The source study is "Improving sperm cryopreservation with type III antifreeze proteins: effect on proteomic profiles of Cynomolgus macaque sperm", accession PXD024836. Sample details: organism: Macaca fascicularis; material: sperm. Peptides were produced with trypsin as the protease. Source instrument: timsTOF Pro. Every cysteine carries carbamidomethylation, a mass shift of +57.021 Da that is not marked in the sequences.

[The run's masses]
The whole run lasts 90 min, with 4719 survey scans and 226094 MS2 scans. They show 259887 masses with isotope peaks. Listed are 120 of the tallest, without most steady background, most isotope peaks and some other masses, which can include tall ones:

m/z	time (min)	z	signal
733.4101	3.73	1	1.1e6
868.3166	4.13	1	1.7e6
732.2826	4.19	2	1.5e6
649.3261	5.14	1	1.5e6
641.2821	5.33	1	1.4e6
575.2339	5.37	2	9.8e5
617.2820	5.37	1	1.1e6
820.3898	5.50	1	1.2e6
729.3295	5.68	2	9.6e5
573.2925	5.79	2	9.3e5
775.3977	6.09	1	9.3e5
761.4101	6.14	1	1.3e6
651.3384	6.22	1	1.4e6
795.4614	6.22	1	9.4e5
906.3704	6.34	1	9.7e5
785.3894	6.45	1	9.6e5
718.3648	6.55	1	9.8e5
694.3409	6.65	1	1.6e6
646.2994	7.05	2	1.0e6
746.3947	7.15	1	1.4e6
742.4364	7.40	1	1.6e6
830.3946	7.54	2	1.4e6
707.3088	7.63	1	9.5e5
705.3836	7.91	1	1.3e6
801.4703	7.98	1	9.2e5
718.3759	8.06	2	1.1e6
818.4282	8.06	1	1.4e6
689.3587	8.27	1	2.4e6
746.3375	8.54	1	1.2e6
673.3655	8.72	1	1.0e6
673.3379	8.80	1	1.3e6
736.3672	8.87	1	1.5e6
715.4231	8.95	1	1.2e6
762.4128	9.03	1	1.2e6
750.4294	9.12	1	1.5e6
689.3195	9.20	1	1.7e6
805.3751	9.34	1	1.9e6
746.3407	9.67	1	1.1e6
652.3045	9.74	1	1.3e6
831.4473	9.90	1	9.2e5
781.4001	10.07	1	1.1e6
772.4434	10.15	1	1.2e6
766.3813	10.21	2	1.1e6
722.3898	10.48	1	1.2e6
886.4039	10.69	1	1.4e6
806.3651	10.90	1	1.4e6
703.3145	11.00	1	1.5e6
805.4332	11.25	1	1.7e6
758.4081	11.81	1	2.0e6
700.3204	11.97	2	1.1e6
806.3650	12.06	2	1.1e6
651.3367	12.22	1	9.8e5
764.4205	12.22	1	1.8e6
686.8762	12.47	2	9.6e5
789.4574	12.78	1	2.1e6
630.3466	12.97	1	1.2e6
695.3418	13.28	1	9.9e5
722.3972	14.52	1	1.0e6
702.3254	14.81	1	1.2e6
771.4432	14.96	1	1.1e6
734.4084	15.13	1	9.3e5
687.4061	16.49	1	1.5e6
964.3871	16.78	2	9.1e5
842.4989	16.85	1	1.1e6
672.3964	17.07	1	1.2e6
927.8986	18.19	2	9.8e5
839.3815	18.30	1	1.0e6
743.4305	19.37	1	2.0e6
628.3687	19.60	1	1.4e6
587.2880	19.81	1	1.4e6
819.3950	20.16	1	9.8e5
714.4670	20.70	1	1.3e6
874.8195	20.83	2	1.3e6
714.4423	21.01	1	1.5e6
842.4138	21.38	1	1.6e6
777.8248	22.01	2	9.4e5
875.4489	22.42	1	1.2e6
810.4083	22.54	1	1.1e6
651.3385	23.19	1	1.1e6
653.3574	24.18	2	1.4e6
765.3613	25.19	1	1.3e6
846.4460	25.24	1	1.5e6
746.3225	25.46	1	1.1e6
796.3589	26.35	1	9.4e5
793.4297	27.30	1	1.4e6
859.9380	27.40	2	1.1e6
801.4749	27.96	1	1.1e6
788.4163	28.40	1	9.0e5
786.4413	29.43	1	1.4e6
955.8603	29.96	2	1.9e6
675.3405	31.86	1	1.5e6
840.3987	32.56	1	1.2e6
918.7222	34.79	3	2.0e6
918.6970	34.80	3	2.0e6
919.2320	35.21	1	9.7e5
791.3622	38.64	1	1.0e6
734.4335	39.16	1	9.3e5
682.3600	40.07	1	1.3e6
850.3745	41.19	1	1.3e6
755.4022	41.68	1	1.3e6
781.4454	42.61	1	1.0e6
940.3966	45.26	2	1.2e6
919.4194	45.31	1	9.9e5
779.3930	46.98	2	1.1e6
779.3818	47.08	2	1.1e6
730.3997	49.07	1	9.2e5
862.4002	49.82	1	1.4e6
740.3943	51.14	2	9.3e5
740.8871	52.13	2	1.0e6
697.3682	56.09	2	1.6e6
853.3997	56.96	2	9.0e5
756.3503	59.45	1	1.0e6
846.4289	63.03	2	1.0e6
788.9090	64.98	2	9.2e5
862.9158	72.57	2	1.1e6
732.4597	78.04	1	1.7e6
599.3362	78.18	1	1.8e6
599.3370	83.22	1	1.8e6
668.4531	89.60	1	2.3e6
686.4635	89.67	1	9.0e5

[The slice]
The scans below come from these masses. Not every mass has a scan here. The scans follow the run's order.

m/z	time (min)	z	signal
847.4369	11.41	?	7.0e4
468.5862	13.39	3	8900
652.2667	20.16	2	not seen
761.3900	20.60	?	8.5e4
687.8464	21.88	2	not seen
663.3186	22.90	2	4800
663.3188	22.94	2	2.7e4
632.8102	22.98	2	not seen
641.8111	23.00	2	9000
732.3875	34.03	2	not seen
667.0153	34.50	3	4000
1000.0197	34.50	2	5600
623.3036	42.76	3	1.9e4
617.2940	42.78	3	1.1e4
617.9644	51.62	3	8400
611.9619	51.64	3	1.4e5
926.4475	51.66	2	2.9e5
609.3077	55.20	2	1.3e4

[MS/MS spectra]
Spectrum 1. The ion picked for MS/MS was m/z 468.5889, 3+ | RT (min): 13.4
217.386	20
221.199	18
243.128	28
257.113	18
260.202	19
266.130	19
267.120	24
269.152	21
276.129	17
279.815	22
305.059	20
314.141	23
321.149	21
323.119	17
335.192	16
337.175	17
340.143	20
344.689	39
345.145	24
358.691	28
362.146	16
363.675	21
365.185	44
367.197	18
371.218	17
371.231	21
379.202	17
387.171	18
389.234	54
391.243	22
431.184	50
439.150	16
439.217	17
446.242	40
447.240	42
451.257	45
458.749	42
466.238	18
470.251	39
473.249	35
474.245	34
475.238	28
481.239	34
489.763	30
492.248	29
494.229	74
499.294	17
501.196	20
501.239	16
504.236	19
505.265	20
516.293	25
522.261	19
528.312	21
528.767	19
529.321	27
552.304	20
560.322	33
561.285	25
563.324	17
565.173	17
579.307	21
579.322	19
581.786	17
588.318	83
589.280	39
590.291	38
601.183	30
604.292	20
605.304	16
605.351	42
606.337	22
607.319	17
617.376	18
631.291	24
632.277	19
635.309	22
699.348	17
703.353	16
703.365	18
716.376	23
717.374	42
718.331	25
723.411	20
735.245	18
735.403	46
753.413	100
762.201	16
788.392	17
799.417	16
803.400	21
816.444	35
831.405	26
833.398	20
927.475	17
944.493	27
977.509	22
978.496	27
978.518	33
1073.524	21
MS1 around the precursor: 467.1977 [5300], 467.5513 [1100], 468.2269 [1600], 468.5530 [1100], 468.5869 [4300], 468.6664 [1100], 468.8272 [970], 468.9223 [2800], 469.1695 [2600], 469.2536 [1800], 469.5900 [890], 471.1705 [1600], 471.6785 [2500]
Ions assigned: -
Possible identities: no confident match

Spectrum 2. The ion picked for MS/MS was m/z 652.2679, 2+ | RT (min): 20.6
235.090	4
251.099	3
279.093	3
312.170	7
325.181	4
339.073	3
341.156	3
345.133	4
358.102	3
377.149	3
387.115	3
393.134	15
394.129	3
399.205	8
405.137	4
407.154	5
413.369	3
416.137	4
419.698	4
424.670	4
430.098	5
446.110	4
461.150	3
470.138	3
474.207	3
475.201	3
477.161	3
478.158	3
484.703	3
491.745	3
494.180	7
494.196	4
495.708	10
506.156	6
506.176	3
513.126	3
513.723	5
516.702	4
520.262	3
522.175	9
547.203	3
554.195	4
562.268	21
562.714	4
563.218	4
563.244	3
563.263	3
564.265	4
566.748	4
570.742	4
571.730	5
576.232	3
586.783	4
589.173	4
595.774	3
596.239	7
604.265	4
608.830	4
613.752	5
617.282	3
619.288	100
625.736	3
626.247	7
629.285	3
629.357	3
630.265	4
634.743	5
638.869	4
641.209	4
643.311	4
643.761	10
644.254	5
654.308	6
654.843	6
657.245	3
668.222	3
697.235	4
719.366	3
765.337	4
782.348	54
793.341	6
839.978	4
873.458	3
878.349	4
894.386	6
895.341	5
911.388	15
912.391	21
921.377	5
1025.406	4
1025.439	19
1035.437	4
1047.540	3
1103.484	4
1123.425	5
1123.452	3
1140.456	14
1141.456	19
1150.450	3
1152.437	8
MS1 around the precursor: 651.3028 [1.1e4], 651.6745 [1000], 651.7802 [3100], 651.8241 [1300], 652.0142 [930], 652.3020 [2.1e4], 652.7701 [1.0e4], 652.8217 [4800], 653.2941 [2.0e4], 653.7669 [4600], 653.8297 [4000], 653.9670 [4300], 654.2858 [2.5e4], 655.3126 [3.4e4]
Ions assigned:
| m/z | ion |
|---|---|
| 251.099 | a2 |
| 279.093 | b2 |
| 312.170 | y2 |
| 393.134 | b3 |
| 399.205 | y3 |
| 407.154 | int NEY |
| 494.180 | a4 |
| 522.175 | b4 |
| 562.268 | y4 |
| 619.288 | y5 |
| 782.348 | y6 |
| 911.388 | y7 |
| 1025.439 | y8 |
| 1123.425 | y9-NH3 |
| 1140.456 | y9 |
| 1141.456 | y9 13C |
Possible identities:
1. YDNEYGYSHR - 0.99

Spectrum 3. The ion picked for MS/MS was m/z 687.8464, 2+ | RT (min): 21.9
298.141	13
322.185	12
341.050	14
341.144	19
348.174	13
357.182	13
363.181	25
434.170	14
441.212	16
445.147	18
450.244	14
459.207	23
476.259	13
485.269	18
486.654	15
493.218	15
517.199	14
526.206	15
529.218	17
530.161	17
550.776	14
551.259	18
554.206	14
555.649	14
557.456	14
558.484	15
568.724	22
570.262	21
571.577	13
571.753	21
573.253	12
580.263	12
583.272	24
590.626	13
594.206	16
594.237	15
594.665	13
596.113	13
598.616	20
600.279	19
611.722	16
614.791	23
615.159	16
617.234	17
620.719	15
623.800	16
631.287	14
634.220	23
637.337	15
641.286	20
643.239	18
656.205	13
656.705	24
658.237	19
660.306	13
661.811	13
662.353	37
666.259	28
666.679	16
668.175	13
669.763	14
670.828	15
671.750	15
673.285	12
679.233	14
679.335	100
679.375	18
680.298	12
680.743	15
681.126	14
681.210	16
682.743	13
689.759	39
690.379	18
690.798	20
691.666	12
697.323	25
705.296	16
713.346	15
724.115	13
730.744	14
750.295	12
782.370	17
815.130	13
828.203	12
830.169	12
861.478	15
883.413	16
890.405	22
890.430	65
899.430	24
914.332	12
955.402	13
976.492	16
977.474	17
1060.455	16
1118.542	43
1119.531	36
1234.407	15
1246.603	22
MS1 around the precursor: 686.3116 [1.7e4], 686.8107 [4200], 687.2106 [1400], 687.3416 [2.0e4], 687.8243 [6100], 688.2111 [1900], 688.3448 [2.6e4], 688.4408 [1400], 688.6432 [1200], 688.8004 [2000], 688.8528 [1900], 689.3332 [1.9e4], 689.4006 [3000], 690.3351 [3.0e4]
Ions assigned:
| m/z | ion |
|---|---|
| 348.174 | b6-H2O++ |
| 357.182 | b6++ |
| 363.181 | y3 |
| 441.212 | b7-H2O++ |
| 476.259 | y4 |
| 485.269 | b4 |
| 550.776 | y9-H2O++ |
| 551.259 | y9-NH3++ |
| 614.791 | b10++ |
| 623.800 | y10++ |
| 662.353 | y5 |
| 679.335 | precursor-NH3++ |
| 713.346 | b6 |
| 890.430 | y7 |
| 899.430 | b7 |
| 1118.542 | y9 |
| 1246.603 | y10 |
Possible identities:
1. KQDLNNWLSEK - 0.99

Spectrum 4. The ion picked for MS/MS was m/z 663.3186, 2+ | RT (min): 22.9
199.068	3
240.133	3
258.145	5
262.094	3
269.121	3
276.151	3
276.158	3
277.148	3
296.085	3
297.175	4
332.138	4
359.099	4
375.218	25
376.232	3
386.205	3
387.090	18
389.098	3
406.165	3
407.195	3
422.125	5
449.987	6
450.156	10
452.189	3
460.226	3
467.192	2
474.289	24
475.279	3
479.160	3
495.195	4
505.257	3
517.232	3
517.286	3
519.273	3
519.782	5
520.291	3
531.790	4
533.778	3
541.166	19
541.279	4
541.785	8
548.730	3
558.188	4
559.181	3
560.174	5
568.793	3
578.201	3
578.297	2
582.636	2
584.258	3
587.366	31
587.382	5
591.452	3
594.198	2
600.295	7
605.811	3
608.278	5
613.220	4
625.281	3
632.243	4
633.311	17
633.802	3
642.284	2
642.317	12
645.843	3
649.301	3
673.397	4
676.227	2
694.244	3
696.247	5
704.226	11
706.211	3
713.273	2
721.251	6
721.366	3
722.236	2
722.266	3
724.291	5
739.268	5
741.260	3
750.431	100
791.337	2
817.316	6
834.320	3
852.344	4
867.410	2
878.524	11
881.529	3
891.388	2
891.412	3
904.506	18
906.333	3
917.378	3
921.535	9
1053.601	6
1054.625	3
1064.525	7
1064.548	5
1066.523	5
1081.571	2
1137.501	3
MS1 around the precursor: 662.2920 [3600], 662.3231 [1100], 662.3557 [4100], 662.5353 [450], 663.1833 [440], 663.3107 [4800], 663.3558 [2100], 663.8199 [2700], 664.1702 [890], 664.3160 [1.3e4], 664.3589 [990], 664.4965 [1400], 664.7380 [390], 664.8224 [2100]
Ions assigned:
| m/z | ion |
|---|---|
| 258.145 | y2-H2O |
| 276.158 | y2 |
| 332.138 | int CK(carb) |
| 375.218 | y3 |
| 387.090 | b3-H2O |
| 474.289 | y4 |
| 495.195 | int CK(carb)Y |
| 517.232 | b8-NH3++ |
| 541.279 | y8++ |
| 558.188 | b4-H2O |
| 559.181 | b4-NH3 |
| 587.382 | y5 |
| 608.278 | int CK(carb)YI |
| 721.251 | b5-H2O |
| 722.236 | b5-NH3 |
| 739.268 | b5 |
| 750.431 | y6 |
| 852.344 | b6 |
| 904.506 | y7-NH3 |
| 921.535 | y7 |
| 1064.548 | y8-NH3 |
| 1081.571 | y8 |
Possible identities:
1. EDCK(carb)YIVVEK - 0.90

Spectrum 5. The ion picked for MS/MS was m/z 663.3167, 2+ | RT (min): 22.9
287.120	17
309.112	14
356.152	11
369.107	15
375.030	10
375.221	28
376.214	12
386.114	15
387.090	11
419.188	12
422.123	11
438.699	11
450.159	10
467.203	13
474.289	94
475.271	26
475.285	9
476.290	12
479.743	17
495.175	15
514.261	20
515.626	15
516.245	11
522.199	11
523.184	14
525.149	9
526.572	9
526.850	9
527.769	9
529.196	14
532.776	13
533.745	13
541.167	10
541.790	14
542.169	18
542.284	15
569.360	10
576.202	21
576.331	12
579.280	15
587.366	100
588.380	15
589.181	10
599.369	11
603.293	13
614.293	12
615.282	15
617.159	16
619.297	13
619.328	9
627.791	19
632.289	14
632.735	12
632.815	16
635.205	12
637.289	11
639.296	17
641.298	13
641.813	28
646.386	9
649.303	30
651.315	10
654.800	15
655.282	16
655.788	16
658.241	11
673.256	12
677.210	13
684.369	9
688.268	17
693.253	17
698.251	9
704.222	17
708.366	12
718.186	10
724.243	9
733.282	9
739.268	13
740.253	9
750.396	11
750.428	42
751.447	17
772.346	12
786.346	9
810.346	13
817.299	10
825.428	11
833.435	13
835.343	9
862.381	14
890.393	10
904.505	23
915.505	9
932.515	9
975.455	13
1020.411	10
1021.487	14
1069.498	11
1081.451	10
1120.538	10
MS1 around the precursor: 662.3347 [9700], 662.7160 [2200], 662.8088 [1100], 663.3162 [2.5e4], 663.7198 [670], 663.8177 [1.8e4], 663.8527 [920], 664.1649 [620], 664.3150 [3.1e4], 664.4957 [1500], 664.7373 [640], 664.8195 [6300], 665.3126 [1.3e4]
Ions assigned:
| m/z | ion |
|---|---|
| 375.221 | y3 |
| 387.090 | b3-H2O |
| 467.203 | b7-H2O++ |
| 474.289 | y4 |
| 475.285 | int YIVV |
| 532.776 | y8-NH3++ |
| 569.360 | y5-H2O |
| 576.202 | b4 |
| 587.366 | y5 |
| 654.800 | precursor-NH3++ |
| 739.268 | b5 |
| 750.428 | y6 |
| 835.343 | b6-NH3 |
| 904.505 | y7-NH3 |
Possible identities:
1. EDCK(carb)YIVVEK - 0.40

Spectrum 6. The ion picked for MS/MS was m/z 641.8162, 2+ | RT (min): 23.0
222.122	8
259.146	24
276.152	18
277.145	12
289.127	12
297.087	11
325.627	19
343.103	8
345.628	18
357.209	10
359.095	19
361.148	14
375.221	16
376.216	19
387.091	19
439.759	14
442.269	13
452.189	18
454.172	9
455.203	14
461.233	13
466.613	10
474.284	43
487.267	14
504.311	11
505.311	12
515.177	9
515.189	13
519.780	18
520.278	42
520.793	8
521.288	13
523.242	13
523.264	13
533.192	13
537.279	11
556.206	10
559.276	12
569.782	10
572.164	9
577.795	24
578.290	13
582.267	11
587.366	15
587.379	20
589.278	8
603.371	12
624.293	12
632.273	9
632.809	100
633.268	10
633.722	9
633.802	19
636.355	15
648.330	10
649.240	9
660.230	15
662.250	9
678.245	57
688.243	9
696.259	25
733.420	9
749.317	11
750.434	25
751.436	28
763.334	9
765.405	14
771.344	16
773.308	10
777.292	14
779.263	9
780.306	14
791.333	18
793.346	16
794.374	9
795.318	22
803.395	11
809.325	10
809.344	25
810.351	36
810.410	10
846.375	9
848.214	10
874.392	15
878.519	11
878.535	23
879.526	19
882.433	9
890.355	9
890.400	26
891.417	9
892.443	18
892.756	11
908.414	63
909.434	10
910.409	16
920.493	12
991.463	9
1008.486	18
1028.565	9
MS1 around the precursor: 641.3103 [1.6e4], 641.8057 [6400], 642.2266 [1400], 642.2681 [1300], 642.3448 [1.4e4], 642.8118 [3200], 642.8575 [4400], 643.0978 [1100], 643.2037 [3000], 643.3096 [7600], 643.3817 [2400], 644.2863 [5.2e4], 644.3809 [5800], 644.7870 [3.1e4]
Compared with scan 4, this peptide measures about 43.00 Da lighter. Shared peaks include scan 4's y2, y3, y4, y5 and y6. Moved by the same mass, divided by the ion's charge: scan 4's b5 to 696.259, b6 to 809.344, y7 to 878.535, y8++ to 519.780.
Ions assigned:
| m/z | ion |
|---|---|
| 276.152 | y2 |
| 357.209 | y3-H2O |
| 375.221 | y3 |
| 387.091 | b3-H2O |
| 439.759 | y7++ |
| 474.284 | y4 |
| 504.311 | int KYIV |
| 515.189 | b4-H2O |
| 519.780 | y8++ |
| 533.192 | b4 |
| 587.379 | y5 |
| 632.809 | precursor-H2O++ |
| 678.245 | b5-H2O |
| 696.259 | b5 |
| 733.420 | y6-NH3 |
| 750.434 | y6 |
| 791.333 | b6-H2O |
| 809.344 | b6 |
| 878.535 | y7 |
| 890.400 | b7-H2O |
| 908.414 | b7 |
Possible identities:
1. EDCKYIVVEK - 0.99

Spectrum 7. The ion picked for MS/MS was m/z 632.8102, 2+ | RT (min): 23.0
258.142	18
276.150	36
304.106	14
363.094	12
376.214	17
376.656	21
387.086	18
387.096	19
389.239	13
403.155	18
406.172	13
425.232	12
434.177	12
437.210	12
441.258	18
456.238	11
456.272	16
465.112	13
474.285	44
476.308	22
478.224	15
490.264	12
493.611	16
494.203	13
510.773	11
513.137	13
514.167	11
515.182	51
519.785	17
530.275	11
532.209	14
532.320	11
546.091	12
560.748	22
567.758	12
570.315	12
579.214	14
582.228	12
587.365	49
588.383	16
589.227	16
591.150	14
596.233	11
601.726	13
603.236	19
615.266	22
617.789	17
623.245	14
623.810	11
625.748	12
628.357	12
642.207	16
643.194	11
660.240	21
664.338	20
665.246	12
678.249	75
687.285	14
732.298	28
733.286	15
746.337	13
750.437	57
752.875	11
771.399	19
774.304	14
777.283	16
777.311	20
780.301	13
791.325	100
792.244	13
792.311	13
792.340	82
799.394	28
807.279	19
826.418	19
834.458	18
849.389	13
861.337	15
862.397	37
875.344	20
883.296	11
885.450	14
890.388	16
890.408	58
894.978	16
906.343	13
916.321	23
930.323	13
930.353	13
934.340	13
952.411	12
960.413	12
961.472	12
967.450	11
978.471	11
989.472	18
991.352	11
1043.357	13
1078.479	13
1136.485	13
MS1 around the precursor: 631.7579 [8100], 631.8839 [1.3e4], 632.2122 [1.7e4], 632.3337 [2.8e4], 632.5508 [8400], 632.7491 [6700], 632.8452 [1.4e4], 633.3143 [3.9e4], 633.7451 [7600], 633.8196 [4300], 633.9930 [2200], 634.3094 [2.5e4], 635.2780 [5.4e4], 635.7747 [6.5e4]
Compared with scan 6, the neutral mass is about 18.01 Da lighter. Recurring here: that scan's y2, y4, y5, y6 and y8++. Moved by the same mass: that scan's b4 to 515.182, b5 to 678.249, b6 to 791.325, b7 to 890.408.
Ions assigned:
| m/z | ion |
|---|---|
| 258.142 | y2-H2O |
| 276.150 | y2 |
| 387.096 | b3 |
| 456.272 | y4-H2O |
| 474.285 | y4 |
| 510.773 | y8-H2O++ |
| 515.182 | b4 |
| 519.785 | y8++ |
| 587.365 | y5 |
| 623.810 | precursor-H2O++ |
| 660.240 | b5-H2O |
| 678.249 | b5 |
| 750.437 | y6 |
| 774.304 | b6-NH3 |
| 791.325 | b6 |
| 890.408 | b7 |
| 961.472 | a8 |
| 989.472 | b8 |
Possible identities:
1. (pyro)-EDCKYIVVEK - 0.75

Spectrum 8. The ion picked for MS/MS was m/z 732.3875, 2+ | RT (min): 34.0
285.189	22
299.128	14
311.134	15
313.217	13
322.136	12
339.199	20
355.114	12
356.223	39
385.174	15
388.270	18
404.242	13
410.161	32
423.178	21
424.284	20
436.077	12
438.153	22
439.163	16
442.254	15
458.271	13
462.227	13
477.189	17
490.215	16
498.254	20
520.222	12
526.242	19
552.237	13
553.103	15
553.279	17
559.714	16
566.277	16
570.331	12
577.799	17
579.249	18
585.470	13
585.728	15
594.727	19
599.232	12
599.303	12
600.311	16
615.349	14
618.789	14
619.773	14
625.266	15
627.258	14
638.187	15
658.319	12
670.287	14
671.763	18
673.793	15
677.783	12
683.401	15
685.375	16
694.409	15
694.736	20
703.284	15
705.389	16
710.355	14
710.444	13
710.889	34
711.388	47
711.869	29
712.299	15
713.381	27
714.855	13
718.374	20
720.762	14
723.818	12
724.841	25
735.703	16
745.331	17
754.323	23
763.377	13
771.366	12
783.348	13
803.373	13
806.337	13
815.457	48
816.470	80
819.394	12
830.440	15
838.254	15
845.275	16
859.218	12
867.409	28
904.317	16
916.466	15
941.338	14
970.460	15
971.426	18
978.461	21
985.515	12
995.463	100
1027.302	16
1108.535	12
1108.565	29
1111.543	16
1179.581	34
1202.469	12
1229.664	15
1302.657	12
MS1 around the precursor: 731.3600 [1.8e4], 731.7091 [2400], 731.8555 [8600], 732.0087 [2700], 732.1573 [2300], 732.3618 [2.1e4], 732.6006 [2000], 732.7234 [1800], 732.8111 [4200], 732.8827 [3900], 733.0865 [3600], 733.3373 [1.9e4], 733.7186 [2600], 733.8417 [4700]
Ions assigned:
| m/z | ion |
|---|---|
| 285.189 | b2 |
| 339.199 | b3-NH3 |
| 356.223 | b3 |
| 462.227 | y4 |
| 710.444 | b6 |
| 754.323 | y6 |
| 867.409 | y7 |
| 985.515 | b8-NH3 |
| 995.463 | y8 |
| 1108.535 | y9 |
| 1179.581 | y10 |
Possible identities:
1. IK(carb)AIQLEYSEAR - 0.80
2. (carb)-IKAIQLEYSEAR - 0.10
The fragments leave the site open.

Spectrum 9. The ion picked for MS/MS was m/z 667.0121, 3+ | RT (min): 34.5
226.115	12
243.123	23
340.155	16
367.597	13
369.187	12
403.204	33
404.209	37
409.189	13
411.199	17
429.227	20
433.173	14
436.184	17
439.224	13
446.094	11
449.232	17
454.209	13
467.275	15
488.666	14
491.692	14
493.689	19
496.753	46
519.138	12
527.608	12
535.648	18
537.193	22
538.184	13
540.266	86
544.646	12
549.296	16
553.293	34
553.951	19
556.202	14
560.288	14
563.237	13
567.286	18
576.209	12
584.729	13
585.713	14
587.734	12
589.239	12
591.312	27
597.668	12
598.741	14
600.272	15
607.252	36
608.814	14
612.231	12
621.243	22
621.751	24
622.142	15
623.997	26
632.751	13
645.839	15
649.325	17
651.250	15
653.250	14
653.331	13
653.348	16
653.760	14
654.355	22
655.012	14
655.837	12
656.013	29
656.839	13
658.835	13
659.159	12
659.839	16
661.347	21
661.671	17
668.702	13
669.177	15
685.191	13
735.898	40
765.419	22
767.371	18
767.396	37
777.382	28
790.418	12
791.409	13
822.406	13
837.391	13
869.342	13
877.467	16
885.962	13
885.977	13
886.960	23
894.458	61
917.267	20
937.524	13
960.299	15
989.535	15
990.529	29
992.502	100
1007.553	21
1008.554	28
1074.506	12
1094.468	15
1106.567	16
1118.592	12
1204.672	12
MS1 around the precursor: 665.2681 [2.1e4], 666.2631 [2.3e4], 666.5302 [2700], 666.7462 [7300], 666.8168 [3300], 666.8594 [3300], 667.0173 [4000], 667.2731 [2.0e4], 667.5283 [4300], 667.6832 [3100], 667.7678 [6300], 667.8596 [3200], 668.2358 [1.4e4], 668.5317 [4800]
Ions assigned:
| m/z | ion |
|---|---|
| 403.204 | y3 |
| 429.227 | b4 |
| 439.224 | b8-NH3++ |
| 496.753 | y8++ |
| 540.266 | y4 |
| 553.293 | y9++ |
| 649.325 | b6-H2O |
| 653.348 | y5 |
| 661.347 | precursor-NH3+++ |
| 767.396 | y6 |
| 777.382 | b7-H2O |
| 790.418 | b14-NH3++ |
| 877.467 | y15-NH3++ |
| 885.977 | y15++ |
| 894.458 | b8 |
| 989.535 | b9-H2O |
| 990.529 | b9-NH3 |
| 992.502 | y8 |
| 1007.553 | b9 |
| 1204.672 | y10 |
Possible identities:
1. EVLSTHQVLPQNIHPMR - 0.99

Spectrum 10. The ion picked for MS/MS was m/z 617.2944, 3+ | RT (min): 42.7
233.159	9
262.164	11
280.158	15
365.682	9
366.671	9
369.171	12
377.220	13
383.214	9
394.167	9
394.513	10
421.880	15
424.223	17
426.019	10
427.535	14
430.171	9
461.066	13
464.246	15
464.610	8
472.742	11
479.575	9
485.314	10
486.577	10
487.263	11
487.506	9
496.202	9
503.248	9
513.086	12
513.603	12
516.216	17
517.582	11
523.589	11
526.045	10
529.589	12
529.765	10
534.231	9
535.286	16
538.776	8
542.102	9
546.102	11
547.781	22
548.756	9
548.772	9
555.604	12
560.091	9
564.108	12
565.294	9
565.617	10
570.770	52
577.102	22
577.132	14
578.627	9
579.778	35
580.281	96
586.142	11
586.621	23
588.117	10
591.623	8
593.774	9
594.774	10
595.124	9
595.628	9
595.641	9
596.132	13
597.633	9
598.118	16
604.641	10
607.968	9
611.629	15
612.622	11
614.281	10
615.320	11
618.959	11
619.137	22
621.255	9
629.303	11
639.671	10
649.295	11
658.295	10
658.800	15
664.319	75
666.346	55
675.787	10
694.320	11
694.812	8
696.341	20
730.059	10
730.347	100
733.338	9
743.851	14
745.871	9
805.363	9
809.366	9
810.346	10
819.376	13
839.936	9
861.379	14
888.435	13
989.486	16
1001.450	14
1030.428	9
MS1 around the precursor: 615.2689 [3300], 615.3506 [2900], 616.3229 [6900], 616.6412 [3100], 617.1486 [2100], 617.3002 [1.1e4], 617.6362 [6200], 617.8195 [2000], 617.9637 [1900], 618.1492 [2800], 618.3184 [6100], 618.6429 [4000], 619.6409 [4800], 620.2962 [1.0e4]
Ions assigned:
| m/z | ion |
|---|---|
| 365.682 | b6++ |
| 377.220 | y3 |
| 464.246 | y4 |
| 535.286 | y5 |
| 593.774 | b10++ |
| 615.320 | b5 |
| 649.295 | b11-H2O++ |
| 658.295 | b11++ |
| 658.800 | b11++ 13C |
| 664.319 | y6 |
| 666.346 | b6-CH4SO |
| 730.347 | b6 |
| 809.366 | y14-H2O++ |
| 861.379 | b7 |
| 989.486 | y9 |
Possible identities:
1. TIRPM(ox)DMET(-h2o)IEASVMK - 0.25
2. TIRPM(ox)DME(-h2o)TIEASVMK - 0.15
The fragments leave the site open.

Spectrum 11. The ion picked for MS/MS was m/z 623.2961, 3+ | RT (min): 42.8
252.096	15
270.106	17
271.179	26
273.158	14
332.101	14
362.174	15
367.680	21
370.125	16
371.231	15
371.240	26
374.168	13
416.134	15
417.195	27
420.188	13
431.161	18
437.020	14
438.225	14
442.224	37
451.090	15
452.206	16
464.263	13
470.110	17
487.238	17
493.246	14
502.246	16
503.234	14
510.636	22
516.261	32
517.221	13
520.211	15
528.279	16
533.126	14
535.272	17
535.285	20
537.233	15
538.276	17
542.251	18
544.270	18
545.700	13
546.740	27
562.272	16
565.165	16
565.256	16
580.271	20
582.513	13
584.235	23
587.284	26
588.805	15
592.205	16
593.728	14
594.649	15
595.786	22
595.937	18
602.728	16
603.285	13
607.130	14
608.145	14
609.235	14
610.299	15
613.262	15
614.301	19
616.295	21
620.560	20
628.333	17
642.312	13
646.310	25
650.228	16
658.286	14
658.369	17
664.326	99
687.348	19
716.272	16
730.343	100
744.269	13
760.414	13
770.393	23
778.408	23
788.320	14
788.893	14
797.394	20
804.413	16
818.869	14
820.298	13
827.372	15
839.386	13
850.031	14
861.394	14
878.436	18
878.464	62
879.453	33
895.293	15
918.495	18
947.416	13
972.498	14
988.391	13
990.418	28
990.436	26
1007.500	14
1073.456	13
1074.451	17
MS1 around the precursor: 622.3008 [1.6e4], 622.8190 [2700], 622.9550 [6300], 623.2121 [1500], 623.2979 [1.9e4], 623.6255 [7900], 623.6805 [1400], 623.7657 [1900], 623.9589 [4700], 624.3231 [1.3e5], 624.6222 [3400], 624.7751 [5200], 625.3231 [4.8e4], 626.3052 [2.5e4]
Ions assigned:
| m/z | ion |
|---|---|
| 371.240 | b3 |
| 464.263 | y4 |
| 535.285 | y5 |
| 537.233 | b9-H2O++ |
| 646.310 | y6-H2O |
| 664.326 | y6 |
| 730.343 | b6 |
| 797.394 | b7-CH4SO |
| 818.869 | y14-NH3++ |
| 827.372 | y14++ |
| 861.394 | b7 |
| 878.464 | y8 |
| 990.436 | b8 |
| 1007.500 | y9 |
| 1073.456 | b9-H2O |
| 1074.451 | b9-NH3 |
Possible identities:
1. TIRPM(ox)DMETIEASVMK - 0.95

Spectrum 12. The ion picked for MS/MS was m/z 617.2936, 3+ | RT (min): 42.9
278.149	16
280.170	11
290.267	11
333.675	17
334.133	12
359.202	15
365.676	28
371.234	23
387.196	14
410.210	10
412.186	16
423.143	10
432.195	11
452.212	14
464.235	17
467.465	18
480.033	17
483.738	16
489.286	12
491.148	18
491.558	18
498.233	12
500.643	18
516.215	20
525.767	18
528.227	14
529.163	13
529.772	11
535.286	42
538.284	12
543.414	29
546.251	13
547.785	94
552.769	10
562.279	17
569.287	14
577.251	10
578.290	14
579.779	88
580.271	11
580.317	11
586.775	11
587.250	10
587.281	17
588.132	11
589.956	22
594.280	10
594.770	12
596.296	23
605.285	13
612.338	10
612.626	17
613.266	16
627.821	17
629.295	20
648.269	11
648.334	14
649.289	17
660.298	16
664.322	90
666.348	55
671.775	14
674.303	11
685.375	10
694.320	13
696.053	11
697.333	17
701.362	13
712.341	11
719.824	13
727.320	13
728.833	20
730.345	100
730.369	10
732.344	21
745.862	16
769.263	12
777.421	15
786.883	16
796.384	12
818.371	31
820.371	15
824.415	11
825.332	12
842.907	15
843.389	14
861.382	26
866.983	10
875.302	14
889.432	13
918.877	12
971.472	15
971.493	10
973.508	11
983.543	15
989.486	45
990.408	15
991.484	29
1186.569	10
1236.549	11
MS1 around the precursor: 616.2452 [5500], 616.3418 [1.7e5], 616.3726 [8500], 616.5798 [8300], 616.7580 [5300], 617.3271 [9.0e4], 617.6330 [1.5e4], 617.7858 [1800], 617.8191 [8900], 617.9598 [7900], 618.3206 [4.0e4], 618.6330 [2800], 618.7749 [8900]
Relative to scan 11, the neutral mass is about 18.01 Da lighter. Shared peaks include that scan's b3, b6, b7, y5 and y6. Shifted by that mass, divided by the ion's charge: that scan's y9 to 989.486, y14++ to 818.371.
Ions assigned:
| m/z | ion |
|---|---|
| 278.149 | y2 |
| 365.676 | b6++ |
| 371.234 | b3 |
| 516.215 | int RPM(ox)D |
| 528.227 | b9-H2O++ |
| 535.286 | y5 |
| 649.289 | b11-H2O++ |
| 664.322 | y6 |
| 666.348 | b6-CH4SO |
| 712.341 | b6-H2O |
| 728.833 | b13-NH3++ |
| 730.345 | b6 |
| 777.421 | y7 |
| 786.883 | b14++ |
| 818.371 | y14++ |
| 843.389 | b7-H2O |
| 861.382 | b7 |
| 971.493 | y9-H2O |
| 989.486 | y9 |
| 990.408 | b8 |
| 1186.569 | b10 |
Possible identities:
1. TIRPM(ox)DMET(-h2o)IEASVMK - 0.55
2. TIRPM(ox)DME(-h2o)TIEASVMK - 0.30
The fragments leave the site open.

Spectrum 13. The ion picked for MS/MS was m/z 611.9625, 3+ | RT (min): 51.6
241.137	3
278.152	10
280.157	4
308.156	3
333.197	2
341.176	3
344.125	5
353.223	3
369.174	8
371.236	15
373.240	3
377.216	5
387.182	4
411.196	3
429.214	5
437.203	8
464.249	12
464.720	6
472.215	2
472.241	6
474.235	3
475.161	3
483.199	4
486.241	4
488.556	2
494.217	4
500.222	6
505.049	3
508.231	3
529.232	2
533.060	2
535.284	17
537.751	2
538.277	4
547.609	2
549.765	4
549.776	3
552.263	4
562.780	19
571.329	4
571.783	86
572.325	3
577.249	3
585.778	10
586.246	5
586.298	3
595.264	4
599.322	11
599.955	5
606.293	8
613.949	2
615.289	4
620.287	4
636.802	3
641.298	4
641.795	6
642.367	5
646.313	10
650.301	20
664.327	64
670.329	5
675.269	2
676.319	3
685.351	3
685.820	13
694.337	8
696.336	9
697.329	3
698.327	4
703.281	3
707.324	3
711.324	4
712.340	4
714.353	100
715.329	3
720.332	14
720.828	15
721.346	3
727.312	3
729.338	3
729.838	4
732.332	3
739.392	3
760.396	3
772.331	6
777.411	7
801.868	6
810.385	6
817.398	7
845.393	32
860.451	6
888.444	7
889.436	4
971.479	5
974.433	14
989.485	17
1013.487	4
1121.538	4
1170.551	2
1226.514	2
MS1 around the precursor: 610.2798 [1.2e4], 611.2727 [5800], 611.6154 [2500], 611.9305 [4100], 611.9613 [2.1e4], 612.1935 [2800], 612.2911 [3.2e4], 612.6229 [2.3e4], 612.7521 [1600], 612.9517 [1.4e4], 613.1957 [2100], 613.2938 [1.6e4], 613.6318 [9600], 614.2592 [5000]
Against scan 11, the neutral mass is about 34.00 Da lighter. The peaks in common include scan 11's b3, y5 and y6. Moved by the same mass, divided by the ion's charge: scan 11's y14++ to 810.385.
Ions assigned:
| m/z | ion |
|---|---|
| 278.152 | y2 |
| 344.125 | int PMD |
| 353.223 | b3-H2O |
| 371.236 | b3 |
| 377.216 | y3 |
| 387.182 | int EASV |
| 464.249 | y4 |
| 475.161 | int PMDM |
| 486.241 | y9-H2O++ |
| 488.556 | y13+++ |
| 500.222 | int RPMD |
| 529.232 | b9++ |
| 535.284 | y5 |
| 552.263 | y10-NH3++ |
| 571.329 | a5 |
| 585.778 | b10++ |
| 599.322 | b5 |
| 606.293 | precursor-NH3+++ |
| 641.298 | b11-H2O++ |
| 641.795 | b11-NH3++ |
| 646.313 | y6-H2O |
| 650.301 | b11++ |
| 664.327 | y6 |
| 685.820 | b12++ |
| 696.336 | b6-H2O |
| 697.329 | b6-NH3 |
| 714.353 | b6 |
| 720.332 | b13-H2O++ |
| 720.828 | b13-NH3++ |
| 729.338 | b13++ |
| 729.838 | b13++ 13C |
| 732.332 | y13++ |
| 777.411 | y7 |
| 801.868 | y14-NH3++ |
| 810.385 | y14++ |
| 817.398 | a7 |
| 845.393 | b7 |
| 860.451 | y8 |
| 971.479 | y9-H2O |
| 974.433 | b8 |
| 989.485 | y9 |
| 1170.551 | b10 |
Possible identities:
1. TIRPMDMET(-h2o)IEASVMK - 0.90

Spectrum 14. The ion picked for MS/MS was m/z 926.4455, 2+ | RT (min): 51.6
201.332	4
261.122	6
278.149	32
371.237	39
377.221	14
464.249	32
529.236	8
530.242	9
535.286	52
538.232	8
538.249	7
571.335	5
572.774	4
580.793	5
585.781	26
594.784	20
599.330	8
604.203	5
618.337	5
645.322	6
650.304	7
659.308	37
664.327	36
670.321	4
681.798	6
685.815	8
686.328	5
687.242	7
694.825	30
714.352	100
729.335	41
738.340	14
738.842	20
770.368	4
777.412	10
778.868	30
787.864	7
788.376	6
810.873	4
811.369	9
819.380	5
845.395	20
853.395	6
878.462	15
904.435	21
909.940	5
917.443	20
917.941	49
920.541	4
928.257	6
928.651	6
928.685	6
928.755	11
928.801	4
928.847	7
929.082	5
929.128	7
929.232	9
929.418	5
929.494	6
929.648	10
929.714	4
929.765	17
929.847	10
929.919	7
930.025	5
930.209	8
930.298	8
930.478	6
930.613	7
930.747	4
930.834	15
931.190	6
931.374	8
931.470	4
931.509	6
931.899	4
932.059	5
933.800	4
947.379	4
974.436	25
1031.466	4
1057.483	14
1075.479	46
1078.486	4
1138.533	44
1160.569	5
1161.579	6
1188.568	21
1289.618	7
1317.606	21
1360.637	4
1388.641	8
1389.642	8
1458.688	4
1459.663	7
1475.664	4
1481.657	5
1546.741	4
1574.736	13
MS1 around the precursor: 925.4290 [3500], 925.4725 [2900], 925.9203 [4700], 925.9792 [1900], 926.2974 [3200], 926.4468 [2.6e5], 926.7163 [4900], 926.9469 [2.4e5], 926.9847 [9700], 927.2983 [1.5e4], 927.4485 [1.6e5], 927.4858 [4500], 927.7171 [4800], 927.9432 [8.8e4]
Compared with scan 11, the neutral mass is about 15.99 Da lighter. The peaks in common include that scan's b3, y5, y6 and y8. Shifted by that mass, divided by the ion's charge: scan 11's b6 to 714.352, b7 to 845.395, b8 to 974.436, y14++ to 819.380.
Ions assigned:
| m/z | ion |
|---|---|
| 261.122 | y2-NH3 |
| 278.149 | y2 |
| 371.237 | b3 |
| 377.221 | y3 |
| 464.249 | y4 |
| 529.236 | b9-H2O++ |
| 535.286 | y5 |
| 538.249 | b9++ |
| 571.335 | a5 |
| 585.781 | b10-H2O++ |
| 594.784 | b10++ |
| 599.330 | b5 |
| 604.203 | int PMDME |
| 650.304 | b11-H2O++ |
| 659.308 | b11++ |
| 664.327 | y6 |
| 685.815 | b12-H2O++ |
| 694.825 | b12++ |
| 714.352 | b6 |
| 729.335 | b13-H2O++ |
| 738.340 | b13++ |
| 738.842 | b13++ 13C |
| 777.412 | y7 |
| 778.868 | b14-H2O++ |
| 787.864 | b14++ |
| 810.873 | y14-NH3++ |
| 819.380 | y14++ |
| 845.395 | b7 |
| 853.395 | b15++ |
| 878.462 | y8 |
| 917.443 | precursor-H2O++ |
| 917.941 | precursor-NH3++ |
| 974.436 | b8 |
| 1057.483 | b9-H2O |
| 1075.479 | b9 |
| 1138.533 | y10 |
| 1160.569 | a10 |
| 1161.579 | a10 13C |
| 1188.568 | b10 |
| 1289.618 | a11 |
| 1317.606 | b11 |
| 1388.641 | b12 |
| 1389.642 | b12 13C |
| 1475.664 | b13 |
| 1481.657 | y13 |
| 1546.741 | a14 |
| 1574.736 | b14 |
Possible identities:
1. TIRPMDMETIEASVMK - 0.99

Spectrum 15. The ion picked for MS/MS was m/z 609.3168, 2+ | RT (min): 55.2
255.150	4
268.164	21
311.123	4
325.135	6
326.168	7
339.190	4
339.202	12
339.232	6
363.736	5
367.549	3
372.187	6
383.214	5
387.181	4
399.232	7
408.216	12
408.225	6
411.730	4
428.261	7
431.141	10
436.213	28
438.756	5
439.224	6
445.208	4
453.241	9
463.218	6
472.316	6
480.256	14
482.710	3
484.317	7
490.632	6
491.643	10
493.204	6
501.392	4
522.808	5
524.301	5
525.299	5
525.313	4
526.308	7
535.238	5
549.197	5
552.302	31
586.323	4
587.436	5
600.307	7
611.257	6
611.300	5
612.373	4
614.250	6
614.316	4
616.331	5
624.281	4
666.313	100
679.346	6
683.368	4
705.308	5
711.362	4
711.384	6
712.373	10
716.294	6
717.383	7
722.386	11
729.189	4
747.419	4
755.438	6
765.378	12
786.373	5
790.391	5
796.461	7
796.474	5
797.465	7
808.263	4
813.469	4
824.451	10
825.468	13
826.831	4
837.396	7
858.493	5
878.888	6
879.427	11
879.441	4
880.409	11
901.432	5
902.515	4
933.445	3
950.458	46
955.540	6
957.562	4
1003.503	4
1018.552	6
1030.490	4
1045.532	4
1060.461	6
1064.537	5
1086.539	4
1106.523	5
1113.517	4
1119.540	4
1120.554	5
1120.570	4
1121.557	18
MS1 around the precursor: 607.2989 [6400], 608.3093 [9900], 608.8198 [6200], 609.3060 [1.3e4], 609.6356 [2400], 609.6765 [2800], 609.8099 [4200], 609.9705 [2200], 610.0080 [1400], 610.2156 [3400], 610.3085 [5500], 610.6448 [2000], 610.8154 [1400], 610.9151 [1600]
Ions assigned:
| m/z | ion |
|---|---|
| 268.164 | b3 |
| 339.202 | b4 |
| 436.213 | b5-NH3 |
| 453.241 | b5 |
| 463.218 | y4-NH3 |
| 480.256 | y4 |
| 552.302 | b6 |
| 600.307 | precursor-H2O++ |
| 666.313 | y6 |
| 765.378 | y7 |
| 879.427 | y8 |
| 901.432 | b9 |
| 933.445 | y9-NH3 |
| 950.458 | y9 |
| 1045.532 | y10-H2O |
| 1120.570 | y11 |
Possible identities:
1. PGLANVGEYAAR - 0.90

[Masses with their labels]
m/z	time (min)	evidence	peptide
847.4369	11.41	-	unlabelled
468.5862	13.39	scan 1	unlabelled
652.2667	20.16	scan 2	YDNEYGYSHR
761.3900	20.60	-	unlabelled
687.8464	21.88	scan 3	KQDLNNWLSEK
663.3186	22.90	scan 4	EDCK(carb)YIVVEK
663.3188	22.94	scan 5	EDCK(carb)YIVVEK (only a guess)
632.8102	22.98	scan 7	(pyro)-EDCKYIVVEK (uncertain)
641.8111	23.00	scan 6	EDCKYIVVEK
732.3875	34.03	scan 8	IK(carb)AIQLEYSEAR (site uncertain)
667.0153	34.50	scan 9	EVLSTHQVLPQNIHPMR
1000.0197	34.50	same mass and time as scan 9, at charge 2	EVLSTHQVLPQNIHPMR
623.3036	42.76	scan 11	TIRPM(ox)DMETIEASVMK
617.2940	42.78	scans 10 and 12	TIRPM(ox)DMET(-h2o)IEASVMK (site uncertain)
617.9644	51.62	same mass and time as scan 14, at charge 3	TIRPMDMETIEASVMK
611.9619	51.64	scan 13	TIRPMDMET(-h2o)IEASVMK
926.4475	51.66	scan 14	TIRPMDMETIEASVMK
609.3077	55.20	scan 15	PGLANVGEYAAR